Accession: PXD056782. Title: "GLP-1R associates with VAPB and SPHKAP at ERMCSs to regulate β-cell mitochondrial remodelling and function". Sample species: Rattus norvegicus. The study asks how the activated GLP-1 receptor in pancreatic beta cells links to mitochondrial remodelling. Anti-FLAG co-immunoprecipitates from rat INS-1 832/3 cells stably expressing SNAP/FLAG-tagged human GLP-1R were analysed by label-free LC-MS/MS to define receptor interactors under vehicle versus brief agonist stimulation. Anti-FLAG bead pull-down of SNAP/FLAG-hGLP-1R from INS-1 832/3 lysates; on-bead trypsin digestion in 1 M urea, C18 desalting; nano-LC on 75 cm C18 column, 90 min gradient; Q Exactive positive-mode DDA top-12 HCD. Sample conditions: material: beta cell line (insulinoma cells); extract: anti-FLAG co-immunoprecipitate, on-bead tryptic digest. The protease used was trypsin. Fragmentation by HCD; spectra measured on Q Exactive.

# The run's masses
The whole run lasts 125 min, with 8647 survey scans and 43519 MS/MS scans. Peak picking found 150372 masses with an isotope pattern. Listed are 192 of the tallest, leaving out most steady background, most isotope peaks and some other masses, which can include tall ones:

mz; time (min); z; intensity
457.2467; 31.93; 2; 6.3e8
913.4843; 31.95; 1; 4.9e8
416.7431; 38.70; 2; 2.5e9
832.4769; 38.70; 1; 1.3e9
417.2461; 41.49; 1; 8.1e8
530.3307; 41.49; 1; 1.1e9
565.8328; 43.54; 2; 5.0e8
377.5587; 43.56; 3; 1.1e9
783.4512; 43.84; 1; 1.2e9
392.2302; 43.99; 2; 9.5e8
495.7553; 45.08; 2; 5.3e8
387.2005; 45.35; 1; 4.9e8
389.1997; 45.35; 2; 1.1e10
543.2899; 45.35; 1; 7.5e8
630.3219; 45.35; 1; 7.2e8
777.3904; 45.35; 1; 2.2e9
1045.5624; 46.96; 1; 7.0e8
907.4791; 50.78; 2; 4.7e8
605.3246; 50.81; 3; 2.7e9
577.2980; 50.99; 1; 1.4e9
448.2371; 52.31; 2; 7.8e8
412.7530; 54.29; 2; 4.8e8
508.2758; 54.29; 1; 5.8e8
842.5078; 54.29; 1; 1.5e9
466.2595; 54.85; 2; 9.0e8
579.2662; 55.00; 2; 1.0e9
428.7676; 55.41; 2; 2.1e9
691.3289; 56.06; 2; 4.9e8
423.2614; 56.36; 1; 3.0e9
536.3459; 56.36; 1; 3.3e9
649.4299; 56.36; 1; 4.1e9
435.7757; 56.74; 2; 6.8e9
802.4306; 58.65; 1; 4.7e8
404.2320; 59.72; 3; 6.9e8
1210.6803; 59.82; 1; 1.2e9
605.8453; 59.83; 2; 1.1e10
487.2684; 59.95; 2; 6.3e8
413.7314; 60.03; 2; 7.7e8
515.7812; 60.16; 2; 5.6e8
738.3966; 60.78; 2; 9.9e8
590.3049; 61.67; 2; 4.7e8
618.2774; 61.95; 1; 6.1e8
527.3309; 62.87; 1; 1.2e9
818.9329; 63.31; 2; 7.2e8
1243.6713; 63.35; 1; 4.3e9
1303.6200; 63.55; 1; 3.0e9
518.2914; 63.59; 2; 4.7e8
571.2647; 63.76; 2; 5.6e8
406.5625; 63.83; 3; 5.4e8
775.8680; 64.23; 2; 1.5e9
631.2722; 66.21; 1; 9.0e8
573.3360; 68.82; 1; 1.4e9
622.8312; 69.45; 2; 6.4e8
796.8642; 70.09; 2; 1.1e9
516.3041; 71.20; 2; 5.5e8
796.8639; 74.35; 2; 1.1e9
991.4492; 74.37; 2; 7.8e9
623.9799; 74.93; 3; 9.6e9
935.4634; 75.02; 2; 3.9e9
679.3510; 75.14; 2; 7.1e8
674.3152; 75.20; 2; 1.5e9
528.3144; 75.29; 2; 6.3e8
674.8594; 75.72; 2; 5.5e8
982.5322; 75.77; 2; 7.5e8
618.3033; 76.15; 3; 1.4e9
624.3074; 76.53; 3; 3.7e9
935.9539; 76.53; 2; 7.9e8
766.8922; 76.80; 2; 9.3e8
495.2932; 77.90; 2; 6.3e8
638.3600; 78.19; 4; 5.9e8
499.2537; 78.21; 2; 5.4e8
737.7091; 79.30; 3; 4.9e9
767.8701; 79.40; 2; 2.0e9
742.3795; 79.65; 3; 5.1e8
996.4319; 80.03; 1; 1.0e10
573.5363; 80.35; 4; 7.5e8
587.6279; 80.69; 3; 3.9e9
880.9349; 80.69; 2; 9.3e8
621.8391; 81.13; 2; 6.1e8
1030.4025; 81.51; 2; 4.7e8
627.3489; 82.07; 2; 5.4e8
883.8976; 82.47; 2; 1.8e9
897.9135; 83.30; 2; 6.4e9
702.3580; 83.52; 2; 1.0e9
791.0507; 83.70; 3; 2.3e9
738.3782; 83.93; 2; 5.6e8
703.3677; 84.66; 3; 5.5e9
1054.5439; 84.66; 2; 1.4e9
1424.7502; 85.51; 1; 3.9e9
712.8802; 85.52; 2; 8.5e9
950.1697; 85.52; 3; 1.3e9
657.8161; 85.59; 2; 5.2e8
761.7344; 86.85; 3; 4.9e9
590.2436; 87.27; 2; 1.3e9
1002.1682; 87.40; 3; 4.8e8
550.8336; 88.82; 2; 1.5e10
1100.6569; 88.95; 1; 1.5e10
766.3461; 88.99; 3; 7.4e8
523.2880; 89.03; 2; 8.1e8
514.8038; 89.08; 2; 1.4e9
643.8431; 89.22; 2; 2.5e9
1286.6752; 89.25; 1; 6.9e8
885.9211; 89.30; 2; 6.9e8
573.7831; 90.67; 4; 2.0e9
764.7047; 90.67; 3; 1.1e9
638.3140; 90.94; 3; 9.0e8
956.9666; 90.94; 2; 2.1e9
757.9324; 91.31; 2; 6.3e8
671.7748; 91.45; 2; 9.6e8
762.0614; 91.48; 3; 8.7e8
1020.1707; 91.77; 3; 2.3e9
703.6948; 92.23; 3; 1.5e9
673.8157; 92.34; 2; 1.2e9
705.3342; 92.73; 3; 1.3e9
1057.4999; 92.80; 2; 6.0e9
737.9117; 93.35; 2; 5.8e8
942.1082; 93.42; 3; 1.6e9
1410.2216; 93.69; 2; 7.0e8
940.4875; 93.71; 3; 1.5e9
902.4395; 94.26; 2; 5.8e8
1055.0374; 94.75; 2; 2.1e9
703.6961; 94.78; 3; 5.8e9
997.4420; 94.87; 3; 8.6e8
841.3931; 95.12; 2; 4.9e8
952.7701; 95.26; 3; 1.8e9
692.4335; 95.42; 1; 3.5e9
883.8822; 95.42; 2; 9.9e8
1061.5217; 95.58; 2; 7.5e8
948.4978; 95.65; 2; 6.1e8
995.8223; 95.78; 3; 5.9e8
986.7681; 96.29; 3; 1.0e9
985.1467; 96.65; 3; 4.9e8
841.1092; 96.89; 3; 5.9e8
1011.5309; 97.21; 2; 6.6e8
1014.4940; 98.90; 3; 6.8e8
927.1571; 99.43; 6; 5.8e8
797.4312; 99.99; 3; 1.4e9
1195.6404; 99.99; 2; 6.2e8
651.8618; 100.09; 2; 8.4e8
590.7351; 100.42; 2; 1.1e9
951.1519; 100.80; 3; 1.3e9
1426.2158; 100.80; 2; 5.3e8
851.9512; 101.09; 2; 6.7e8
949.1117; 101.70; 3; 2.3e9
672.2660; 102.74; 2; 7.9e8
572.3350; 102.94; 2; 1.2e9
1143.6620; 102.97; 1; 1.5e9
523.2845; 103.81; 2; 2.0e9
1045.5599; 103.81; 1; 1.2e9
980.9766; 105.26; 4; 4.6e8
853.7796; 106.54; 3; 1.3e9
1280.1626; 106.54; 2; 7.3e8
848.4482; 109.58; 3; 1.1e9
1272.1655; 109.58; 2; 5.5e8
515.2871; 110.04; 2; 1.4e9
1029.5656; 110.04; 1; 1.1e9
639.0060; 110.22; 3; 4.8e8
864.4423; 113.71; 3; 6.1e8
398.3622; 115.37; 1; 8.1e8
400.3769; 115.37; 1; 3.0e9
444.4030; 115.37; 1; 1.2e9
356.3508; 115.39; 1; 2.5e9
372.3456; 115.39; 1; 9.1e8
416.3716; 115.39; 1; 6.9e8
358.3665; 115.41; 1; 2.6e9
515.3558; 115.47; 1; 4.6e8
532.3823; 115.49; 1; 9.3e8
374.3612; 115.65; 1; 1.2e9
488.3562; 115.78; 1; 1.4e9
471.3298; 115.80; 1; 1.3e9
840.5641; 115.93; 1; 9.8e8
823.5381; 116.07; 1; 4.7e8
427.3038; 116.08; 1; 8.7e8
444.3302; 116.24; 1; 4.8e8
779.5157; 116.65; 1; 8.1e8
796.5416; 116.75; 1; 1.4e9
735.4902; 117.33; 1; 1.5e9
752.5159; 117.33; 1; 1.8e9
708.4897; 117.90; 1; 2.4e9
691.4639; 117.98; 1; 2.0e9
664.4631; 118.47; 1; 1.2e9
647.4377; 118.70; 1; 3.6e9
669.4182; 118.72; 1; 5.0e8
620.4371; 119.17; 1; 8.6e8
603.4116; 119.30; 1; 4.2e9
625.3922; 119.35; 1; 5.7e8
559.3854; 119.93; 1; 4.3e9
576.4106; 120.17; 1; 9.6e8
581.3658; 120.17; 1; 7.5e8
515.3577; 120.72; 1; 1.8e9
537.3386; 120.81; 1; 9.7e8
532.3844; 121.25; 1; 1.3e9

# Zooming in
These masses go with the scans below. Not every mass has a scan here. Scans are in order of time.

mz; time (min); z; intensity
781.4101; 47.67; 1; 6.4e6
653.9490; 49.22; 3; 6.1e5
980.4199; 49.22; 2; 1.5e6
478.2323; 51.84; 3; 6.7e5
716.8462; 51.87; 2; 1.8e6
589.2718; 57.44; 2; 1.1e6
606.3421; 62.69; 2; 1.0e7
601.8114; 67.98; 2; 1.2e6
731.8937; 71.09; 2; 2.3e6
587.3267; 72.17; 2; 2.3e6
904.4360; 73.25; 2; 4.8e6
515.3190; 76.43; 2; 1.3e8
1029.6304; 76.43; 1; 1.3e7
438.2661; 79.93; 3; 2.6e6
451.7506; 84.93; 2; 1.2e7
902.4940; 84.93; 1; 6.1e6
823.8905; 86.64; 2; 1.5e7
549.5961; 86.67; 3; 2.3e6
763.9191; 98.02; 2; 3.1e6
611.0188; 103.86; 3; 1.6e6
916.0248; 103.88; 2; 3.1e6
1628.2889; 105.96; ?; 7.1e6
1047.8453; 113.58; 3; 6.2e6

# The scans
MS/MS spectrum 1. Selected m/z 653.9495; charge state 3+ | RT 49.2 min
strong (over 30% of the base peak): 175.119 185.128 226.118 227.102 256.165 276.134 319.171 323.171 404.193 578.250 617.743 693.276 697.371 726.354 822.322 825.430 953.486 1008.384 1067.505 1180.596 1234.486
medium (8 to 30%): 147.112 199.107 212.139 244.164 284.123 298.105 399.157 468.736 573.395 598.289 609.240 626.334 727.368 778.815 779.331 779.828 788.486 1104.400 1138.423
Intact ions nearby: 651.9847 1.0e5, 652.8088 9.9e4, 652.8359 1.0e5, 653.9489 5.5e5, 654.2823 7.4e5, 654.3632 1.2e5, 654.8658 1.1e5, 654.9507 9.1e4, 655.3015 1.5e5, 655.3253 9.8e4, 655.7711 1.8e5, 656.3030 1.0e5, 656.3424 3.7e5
Proposed sequence: FQQPPQPEGEEDGSDGSR
Probability: 99%
Matched peaks: y(1) = 175.119 | y(3) = 319.171 | y(6) = 578.250 | y(7) = 693.276 | y(8) = 822.322 | y(10) = 1008.384 | y(12) = 1234.486 | y(12)++ = 617.743 | y(15)++ = 778.815 | b(2) = 276.134 | b(3) = 404.193 | b(5) = 598.289 | b(6) = 726.354 | internal-PE-CO = 199.107 | internal-QP = 226.118 | internal-PE = 227.102 | internal-PEG = 284.123 | internal-QPP = 323.171

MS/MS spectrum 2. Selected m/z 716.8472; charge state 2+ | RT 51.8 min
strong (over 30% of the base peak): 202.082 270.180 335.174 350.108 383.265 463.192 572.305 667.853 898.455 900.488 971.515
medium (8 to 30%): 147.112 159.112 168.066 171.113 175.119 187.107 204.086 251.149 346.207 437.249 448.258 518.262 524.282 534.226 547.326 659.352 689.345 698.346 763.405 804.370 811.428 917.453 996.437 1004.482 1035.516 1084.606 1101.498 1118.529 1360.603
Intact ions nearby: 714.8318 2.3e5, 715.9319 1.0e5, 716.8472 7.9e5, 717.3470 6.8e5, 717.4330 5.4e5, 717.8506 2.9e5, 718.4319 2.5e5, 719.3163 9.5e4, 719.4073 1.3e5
Proposed sequence: SVIHSLGS[Phospho]PEAQK
Probability: 95%
Matched peaks: y(1) = 147.112 | y(3) = 346.207 | y(5) = 572.305 | y(9) = 996.437 | b(2) = 187.107 | b(4) = 437.249 | b(5) = 524.282 | y(7)-H3PO4 = 698.346 | y(8)-H3PO4 = 811.428 | y(9)-H3PO4 = 898.455 | y(10)-H3PO4 = 1035.516 | y(10)-H3PO4++ = 518.262 | b(8)-H3PO4 = 763.405 | a(2) = 159.112 | precursor-H3PO4++ = 667.853

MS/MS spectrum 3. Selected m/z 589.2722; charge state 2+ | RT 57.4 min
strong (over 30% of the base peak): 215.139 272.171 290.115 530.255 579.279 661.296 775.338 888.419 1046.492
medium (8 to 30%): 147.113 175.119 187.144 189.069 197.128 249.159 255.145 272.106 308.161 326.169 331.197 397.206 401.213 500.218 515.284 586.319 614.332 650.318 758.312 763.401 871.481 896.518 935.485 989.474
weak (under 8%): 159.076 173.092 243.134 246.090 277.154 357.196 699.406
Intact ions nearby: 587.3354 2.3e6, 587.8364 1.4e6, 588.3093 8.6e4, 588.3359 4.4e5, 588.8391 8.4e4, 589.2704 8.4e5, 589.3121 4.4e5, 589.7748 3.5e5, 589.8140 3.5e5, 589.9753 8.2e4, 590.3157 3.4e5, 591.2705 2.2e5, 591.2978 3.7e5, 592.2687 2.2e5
Proposed sequence: MGTLNMEEPR
Probability: 99%
Matched peaks: y(1) = 175.119 | y(2) = 272.171 | y(3) = 401.213 | y(4) = 530.255 | y(5) = 661.296 | y(6) = 775.338 | y(7) = 888.419 | y(8) = 989.474 | y(9) = 1046.492 | b(2) = 189.069 | b(3) = 290.115 | y(2)-NH3 = 255.145 | y(6)-NH3 = 758.312 | b(3)-H2O = 272.106 | b(5)-NH3 = 500.218 | internal-GT = 159.076 | internal-TL-CO = 187.144 | internal-TL-H2O = 197.128 | internal-TL = 215.139 | internal-NM = 246.090

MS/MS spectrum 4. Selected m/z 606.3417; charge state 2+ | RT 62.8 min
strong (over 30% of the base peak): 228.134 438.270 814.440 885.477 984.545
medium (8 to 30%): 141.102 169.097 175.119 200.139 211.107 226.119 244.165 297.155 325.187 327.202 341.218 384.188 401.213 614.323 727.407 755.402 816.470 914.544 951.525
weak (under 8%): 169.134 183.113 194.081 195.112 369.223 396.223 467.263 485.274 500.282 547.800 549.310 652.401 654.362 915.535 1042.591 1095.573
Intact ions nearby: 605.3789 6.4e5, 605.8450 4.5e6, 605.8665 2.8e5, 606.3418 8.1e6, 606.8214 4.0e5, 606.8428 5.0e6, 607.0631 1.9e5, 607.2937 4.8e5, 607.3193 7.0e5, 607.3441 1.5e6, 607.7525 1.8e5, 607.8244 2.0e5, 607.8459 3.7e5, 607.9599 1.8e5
Proposed sequence: VQVASLNVPER
Probability: 99%
Matched peaks: y(1) = 175.119 | y(3) = 401.213 | y(4) = 500.282 | y(5) = 614.323 | y(6) = 727.407 | y(7) = 814.440 | y(8) = 885.477 | y(9) = 984.545 | b(2) = 228.134 | b(3) = 327.202 | b(5) = 485.274 | y(3)-NH3 = 384.188 | y(10)-NH3 = 1095.573 | y(10)-H2O++ = 547.800 | b(2)-NH3 = 211.107 | b(5)-H2O = 467.263 | a(2) = 200.139

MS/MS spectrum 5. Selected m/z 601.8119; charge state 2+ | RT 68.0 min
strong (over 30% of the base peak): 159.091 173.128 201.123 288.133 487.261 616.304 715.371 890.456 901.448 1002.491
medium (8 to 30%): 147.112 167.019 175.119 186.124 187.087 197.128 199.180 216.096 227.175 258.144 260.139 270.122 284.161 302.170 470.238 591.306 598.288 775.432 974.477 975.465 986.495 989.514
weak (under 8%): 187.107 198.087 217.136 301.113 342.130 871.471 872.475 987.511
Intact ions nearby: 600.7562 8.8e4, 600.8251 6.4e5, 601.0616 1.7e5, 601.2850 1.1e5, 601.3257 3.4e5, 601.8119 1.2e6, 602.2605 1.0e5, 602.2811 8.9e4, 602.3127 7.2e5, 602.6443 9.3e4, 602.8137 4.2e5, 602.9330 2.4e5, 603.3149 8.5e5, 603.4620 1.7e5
Proposed sequence: SLTWVEPAGSR
Probability: 99%
Matched peaks: y(1) = 175.119 | y(5) = 487.261 | y(6) = 616.304 | y(7) = 715.371 | y(8) = 901.448 | y(9) = 1002.491 | b(2) = 201.123 | b(3) = 302.170 | y(6)-H2O = 598.288 | b(3)-H2O = 284.161 | b(4)-H2O = 470.238 | a(2) = 173.128 | internal-AGS-H2O = 198.087 | internal-AGS = 216.096 | internal-TW-CO = 260.139 | internal-TW-H2O = 270.122 | internal-TW = 288.133 | imm. W = 159.091

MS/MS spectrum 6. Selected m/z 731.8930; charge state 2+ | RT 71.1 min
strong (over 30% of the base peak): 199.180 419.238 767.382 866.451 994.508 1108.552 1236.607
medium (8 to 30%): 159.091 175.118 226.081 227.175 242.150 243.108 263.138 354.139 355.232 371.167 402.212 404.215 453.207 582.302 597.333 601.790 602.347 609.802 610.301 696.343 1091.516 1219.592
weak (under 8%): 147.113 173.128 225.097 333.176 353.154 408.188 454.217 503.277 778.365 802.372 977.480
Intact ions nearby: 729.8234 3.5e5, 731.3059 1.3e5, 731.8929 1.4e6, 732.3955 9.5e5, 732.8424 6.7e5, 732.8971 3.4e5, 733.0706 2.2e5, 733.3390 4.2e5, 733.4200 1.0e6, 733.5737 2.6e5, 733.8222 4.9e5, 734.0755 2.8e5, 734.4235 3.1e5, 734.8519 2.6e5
Proposed sequence: LIQNQVANYPFR
Probability: 99%
Matched peaks: y(1) = 175.118 | y(3) = 419.238 | y(4) = 582.302 | y(5) = 696.343 | y(6) = 767.382 | y(7) = 866.451 | y(8) = 994.508 | y(9) = 1108.552 | y(10) = 1236.607 | b(2) = 227.175 | b(3) = 355.232 | b(5) = 597.333 | y(3)-NH3 = 402.212 | y(8)-NH3 = 977.480 | y(9)-NH3 = 1091.516 | y(10)-NH3 = 1219.592 | a(2) = 199.180 | internal-IQ = 242.150 | internal-QN = 243.108 | internal-QNQ = 371.167 | internal-YPF = 408.188

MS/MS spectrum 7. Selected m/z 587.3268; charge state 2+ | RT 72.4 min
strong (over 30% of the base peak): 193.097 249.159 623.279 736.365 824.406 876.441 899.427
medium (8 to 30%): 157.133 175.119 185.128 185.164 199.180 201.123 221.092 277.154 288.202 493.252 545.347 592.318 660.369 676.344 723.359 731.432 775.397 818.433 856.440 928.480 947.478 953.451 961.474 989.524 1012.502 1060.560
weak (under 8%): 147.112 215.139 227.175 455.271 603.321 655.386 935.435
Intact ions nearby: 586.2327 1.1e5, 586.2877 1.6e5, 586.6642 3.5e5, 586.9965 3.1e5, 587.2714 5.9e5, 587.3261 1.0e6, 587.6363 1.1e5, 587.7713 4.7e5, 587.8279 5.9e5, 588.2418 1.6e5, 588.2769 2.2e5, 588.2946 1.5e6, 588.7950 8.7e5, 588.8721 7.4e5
Proposed sequence: IALTDN[Deamidated]SLVAR
Probability: 98%
Matched peaks: y(1) = 175.119 | y(5) = 545.347 | y(6) = 660.369 | y(7) = 775.397 | y(8) = 876.441 | y(9) = 989.524 | y(10) = 1060.560 | b(2) = 185.128 | b(9) = 928.480 | a(2) = 157.133

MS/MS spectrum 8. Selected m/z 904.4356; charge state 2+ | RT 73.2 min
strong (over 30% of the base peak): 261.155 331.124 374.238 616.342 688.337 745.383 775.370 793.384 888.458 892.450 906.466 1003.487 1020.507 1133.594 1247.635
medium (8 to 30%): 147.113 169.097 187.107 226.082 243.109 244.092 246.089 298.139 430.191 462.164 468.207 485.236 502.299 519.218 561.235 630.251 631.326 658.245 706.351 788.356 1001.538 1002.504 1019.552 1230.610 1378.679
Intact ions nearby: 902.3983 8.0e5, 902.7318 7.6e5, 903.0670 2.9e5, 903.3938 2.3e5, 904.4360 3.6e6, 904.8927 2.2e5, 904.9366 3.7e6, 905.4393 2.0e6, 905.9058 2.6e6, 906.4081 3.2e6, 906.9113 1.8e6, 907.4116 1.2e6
Proposed sequence: VSENMNLQFENQLNK
Probability: 99%
Matched peaks: y(1) = 147.113 | y(2) = 261.155 | y(3) = 374.238 | y(4) = 502.299 | y(5) = 616.342 | y(6) = 745.383 | y(7) = 892.450 | y(8) = 1020.507 | y(9) = 1133.594 | y(10) = 1247.635 | y(11) = 1378.679 | b(2) = 187.107 | b(4) = 430.191 | b(5) = 561.235 | b(7) = 788.356 | y(8)-H2O = 1002.504 | y(8)-NH3 = 1003.487 | y(10)-NH3 = 1230.610 | b(2)-H2O = 169.097 | b(3)-H2O = 298.139 | b(6)-NH3 = 658.245 | internal-EN-H2O = 226.082 | internal-NQ = 243.109 | internal-EN = 244.092 | internal-NM = 246.089 | internal-SEN = 331.124 | internal-SENM = 462.164 | internal-ENQL = 485.236 | internal-QFEN = 519.218

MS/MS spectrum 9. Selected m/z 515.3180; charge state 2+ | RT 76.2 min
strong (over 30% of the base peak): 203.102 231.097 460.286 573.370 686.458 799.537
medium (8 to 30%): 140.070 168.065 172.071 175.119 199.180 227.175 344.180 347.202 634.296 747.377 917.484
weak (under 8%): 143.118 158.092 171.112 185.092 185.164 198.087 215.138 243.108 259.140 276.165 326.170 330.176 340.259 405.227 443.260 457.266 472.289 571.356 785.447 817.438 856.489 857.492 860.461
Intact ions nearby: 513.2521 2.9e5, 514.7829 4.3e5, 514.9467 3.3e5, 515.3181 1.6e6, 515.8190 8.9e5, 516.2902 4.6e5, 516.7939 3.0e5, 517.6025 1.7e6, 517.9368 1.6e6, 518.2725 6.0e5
Proposed sequence: TEIIILATR
Probability: 99%
Matched peaks: y(1) = 175.119 | y(2) = 276.165 | y(3) = 347.202 | y(4) = 460.286 | y(5) = 573.370 | y(6) = 686.458 | y(7) = 799.537 | b(2) = 231.097 | b(3) = 344.180 | b(4) = 457.266 | y(1)-NH3 = 158.092 | y(2)-NH3 = 259.140 | y(3)-NH3 = 330.176 | y(4)-NH3 = 443.260 | b(3)-H2O = 326.170 | a(2) = 203.102 | internal-II-CO = 199.180 | internal-II = 227.175 | internal-III = 340.259

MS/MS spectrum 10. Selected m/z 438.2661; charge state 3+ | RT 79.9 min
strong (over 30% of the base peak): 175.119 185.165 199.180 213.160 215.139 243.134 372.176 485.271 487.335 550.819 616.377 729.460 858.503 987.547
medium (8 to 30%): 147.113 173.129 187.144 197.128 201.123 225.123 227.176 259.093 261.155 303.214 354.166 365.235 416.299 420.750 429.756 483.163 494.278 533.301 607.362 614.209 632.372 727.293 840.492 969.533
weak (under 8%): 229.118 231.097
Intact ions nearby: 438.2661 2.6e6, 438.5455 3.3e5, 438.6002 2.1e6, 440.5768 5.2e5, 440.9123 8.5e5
Proposed sequence: VLLEELEALKR
Probability: 99%
Matched peaks: y(1) = 175.119 | y(2) = 303.214 | y(3) = 416.299 | y(4) = 487.335 | y(5) = 616.377 | y(6) = 729.460 | y(6)++ = 365.235 | y(7) = 858.503 | y(7)++ = 429.756 | y(8) = 987.547 | y(8)++ = 494.278 | y(9)++ = 550.819 | y(10)++ = 607.362 | b(2) = 213.160 | y(7)-H2O = 840.492 | y(7)-H2O++ = 420.750 | y(8)-H2O = 969.533 | y(8)-H2O++ = 485.271 | a(2) = 185.165 | internal-LL-CO = 199.180 | internal-LE-CO = 215.139 | internal-LE-H2O = 225.123 | internal-LL = 227.176 | internal-EE-CO = 231.097 | internal-LE = 243.134 | internal-EE = 259.093 | internal-LEE-H2O = 354.166 | internal-LEE = 372.176

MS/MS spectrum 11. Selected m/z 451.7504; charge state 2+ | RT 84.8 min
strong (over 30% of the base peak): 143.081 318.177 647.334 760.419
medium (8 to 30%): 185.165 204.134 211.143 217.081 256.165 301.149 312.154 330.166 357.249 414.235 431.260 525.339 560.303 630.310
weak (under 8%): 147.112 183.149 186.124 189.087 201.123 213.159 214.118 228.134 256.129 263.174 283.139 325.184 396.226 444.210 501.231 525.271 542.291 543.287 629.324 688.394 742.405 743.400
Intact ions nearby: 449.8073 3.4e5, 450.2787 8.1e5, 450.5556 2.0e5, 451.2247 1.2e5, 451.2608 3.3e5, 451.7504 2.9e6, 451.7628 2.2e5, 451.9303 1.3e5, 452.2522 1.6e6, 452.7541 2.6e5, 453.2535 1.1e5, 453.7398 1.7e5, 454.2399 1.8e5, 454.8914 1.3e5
Proposed sequence: [Carbamyl]-VISELNGK
Probability: 85%
Matched peaks: y(1) = 147.112 | y(2) = 204.134 | y(3) = 318.177 | y(4) = 431.260 | y(5) = 560.303 | y(6) = 647.334 | y(7) = 760.419 | b(1) = 143.081 | b(2) = 256.165 | y(2)-H2O = 186.124 | y(3)-NH3 = 301.149 | y(4)-NH3 = 414.235 | y(5)-H2O = 542.291 | y(6)-H2O = 629.324 | y(6)-NH3 = 630.310 | y(7)-H2O = 742.405 | b(3)-H2O = 325.184 | internal-SE-CO = 189.087 | internal-IS = 201.123 | internal-SE = 217.081 | internal-LN = 228.134 | internal-ISE-H2O = 312.154 | internal-ISE = 330.166 | internal-SELN = 444.210

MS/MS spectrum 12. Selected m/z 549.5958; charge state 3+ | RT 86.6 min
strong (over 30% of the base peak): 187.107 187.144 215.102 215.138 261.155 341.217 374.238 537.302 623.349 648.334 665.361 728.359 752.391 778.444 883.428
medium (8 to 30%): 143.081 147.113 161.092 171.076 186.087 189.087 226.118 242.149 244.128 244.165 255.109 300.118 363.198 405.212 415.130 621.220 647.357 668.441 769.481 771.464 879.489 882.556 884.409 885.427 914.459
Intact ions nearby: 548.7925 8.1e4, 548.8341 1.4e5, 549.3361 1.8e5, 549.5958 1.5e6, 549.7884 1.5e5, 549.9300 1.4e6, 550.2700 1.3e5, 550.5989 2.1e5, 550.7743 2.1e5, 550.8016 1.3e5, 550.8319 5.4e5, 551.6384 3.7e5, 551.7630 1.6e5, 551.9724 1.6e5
Proposed sequence: STEEACFTLQYLNK
Probability: 99%
Matched peaks: y(1) = 147.113 | y(2) = 261.155 | y(3) = 374.238 | y(4) = 537.302 | y(5) = 665.361 | y(6) = 778.444 | y(7) = 879.489 | b(2) = 189.087 | b(6) = 621.220 | y(2)-NH3 = 244.128 | y(5)-NH3 = 648.334 | b(2)-H2O = 171.076 | b(3)-H2O = 300.118 | a(2) = 161.092 | internal-LQY = 405.212

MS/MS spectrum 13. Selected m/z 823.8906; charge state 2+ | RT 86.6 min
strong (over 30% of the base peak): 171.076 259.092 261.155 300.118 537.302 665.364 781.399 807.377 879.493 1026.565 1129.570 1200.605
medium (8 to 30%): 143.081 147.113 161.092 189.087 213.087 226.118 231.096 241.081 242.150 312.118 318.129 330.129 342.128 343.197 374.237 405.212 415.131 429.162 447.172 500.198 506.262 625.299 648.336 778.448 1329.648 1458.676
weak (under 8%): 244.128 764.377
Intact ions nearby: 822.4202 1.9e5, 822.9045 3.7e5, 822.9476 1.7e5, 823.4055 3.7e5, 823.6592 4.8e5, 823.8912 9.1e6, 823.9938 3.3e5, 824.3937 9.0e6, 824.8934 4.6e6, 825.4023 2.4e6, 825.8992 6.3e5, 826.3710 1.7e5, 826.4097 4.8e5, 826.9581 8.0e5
Same neutral mass as scan 12, at another charge and at about the same time. Recurring here: scan 12's b(2), y(1), y(2), y(3), y(4), y(5), y(6) and y(7).
Proposed sequence: STEEACFTLQYLNK
Probability: 99%
Matched peaks: y(1) = 147.113 | y(2) = 261.155 | y(3) = 374.237 | y(4) = 537.302 | y(5) = 665.364 | y(6) = 778.448 | y(7) = 879.493 | y(8) = 1026.565 | y(9) = 1129.570 | y(10) = 1200.605 | y(11) = 1329.648 | b(2) = 189.087 | b(3) = 318.129 | b(4) = 447.172 | y(2)-NH3 = 244.128 | y(5)-NH3 = 648.336 | b(2)-H2O = 171.076 | b(3)-H2O = 300.118 | b(4)-H2O = 429.162 | b(5)-H2O = 500.198 | a(2) = 161.092 | internal-TE-H2O = 213.087 | internal-TE = 231.096 | internal-EE-H2O = 241.081 | internal-LQ = 242.150 | internal-EE = 259.092 | internal-EEA-H2O = 312.118 | internal-EEA = 330.129 | internal-TLQ = 343.197 | internal-LQY = 405.212 | internal-TLQY = 506.262

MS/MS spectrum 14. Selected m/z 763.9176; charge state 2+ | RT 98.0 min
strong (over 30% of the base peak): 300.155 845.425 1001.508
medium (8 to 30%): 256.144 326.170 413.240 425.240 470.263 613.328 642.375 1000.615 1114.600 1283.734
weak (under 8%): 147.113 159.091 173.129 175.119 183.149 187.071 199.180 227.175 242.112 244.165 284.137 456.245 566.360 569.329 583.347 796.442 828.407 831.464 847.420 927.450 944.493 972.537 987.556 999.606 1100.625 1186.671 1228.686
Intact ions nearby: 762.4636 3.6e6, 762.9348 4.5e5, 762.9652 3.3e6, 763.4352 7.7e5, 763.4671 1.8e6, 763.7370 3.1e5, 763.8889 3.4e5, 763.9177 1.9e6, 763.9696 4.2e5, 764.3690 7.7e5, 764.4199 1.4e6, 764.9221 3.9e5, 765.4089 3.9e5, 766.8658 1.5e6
Proposed sequence: DALLLGVPAGSNPFR
Probability: 99%
Matched peaks: y(1) = 175.119 | y(8) = 845.425 | y(9) = 944.493 | y(10) = 1001.508 | y(11) = 1114.600 | b(2) = 187.071 | b(3) = 300.155 | b(4) = 413.240 | b(6) = 583.347 | y(8)-NH3 = 828.407 | internal-LL-CO = 199.180 | internal-LL = 227.175

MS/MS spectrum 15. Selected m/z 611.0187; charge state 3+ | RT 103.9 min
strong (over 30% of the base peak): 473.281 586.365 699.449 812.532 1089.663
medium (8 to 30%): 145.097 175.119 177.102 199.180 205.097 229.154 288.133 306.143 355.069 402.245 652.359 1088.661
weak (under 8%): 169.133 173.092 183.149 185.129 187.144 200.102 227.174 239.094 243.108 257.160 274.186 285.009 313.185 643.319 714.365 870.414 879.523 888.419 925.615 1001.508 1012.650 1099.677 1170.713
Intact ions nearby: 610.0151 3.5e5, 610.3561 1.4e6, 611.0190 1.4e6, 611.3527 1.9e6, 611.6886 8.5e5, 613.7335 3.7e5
Proposed sequence: GFTLNGAASSLLIIAQVR
Probability: 99%
Matched peaks: y(1) = 175.119 | y(2) = 274.186 | y(3) = 402.245 | y(4) = 473.281 | y(5) = 586.365 | y(6) = 699.449 | y(7) = 812.532 | y(8) = 925.615 | y(9) = 1012.650 | y(10) = 1099.677 | y(11) = 1170.713 | b(2) = 205.097 | b(3) = 306.143 | y(2)-NH3 = 257.160 | b(3)-H2O = 288.133 | b(7)-H2O = 643.319 | b(10)-H2O = 888.419 | b(11)-H2O = 1001.508 | a(2) = 177.102 | internal-IA = 185.129 | internal-LL-CO = 199.180 | internal-AQ = 200.102 | internal-LL = 227.174 | internal-NGA = 243.108 | internal-IAQ = 313.185

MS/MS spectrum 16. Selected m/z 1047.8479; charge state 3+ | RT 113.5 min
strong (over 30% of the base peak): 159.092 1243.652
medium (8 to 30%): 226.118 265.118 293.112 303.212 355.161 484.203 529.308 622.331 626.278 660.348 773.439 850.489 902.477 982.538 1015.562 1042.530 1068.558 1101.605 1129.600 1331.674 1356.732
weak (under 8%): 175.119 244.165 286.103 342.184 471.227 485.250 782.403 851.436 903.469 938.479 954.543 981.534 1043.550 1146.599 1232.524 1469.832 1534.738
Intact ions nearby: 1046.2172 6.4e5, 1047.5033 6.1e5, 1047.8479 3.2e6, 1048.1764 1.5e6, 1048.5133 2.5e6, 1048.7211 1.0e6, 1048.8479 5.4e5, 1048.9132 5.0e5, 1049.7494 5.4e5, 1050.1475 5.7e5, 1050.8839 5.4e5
Proposed sequence: YEWPQEEAAGFTDFLLPMLELMPEKR selected as M+1
Probability: 99%
Matched peaks: y(1) = 175.119 | y(2) = 303.212 | y(4) = 529.308 | y(5) = 660.348 | y(6) = 773.439 | y(7) = 902.477 | y(8) = 1015.562 | y(9) = 1146.599 | y(10) = 1243.652 | y(10)++ = 622.331 | y(11) = 1356.732 | y(12) = 1469.832 | y(23)++ = 1331.674 | b(2) = 293.112 | a(2) = 265.118 | internal-PQ = 226.118 | internal-LPM = 342.184 | internal-PQE = 355.161 | internal-PMLE = 471.227 | internal-PQEE = 484.203 | internal-PQEEAA = 626.278 | imm. W = 159.092

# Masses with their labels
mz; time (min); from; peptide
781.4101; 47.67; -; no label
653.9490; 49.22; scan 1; FQQPPQPEGEEDGSDGSR
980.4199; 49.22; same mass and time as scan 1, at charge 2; FQQPPQPEGEEDGSDGSR
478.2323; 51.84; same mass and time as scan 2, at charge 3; SVIHSLGS[Phospho]PEAQK
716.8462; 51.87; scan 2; SVIHSLGS[Phospho]PEAQK
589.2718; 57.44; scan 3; MGTLNMEEPR
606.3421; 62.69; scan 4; VQVASLNVPER
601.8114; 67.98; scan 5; SLTWVEPAGSR
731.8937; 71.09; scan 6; LIQNQVANYPFR
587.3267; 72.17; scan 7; IALTDN[Deamidated]SLVAR
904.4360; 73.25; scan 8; VSENMNLQFENQLNK
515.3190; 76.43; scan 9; TEIIILATR
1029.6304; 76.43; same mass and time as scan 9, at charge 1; TEIIILATR
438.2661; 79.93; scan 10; VLLEELEALKR
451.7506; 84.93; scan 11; [Carbamyl]-VISELNGK
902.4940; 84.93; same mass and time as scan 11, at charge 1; [Carbamyl]-VISELNGK
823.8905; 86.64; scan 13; STEEACFTLQYLNK
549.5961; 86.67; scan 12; STEEACFTLQYLNK
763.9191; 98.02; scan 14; DALLLGVPAGSNPFR
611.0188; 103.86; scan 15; GFTLNGAASSLLIIAQVR
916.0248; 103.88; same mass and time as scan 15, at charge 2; GFTLNGAASSLLIIAQVR
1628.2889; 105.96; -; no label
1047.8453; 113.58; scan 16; YEWPQEEAAGFTDFLLPMLELMPEKR selected as M+1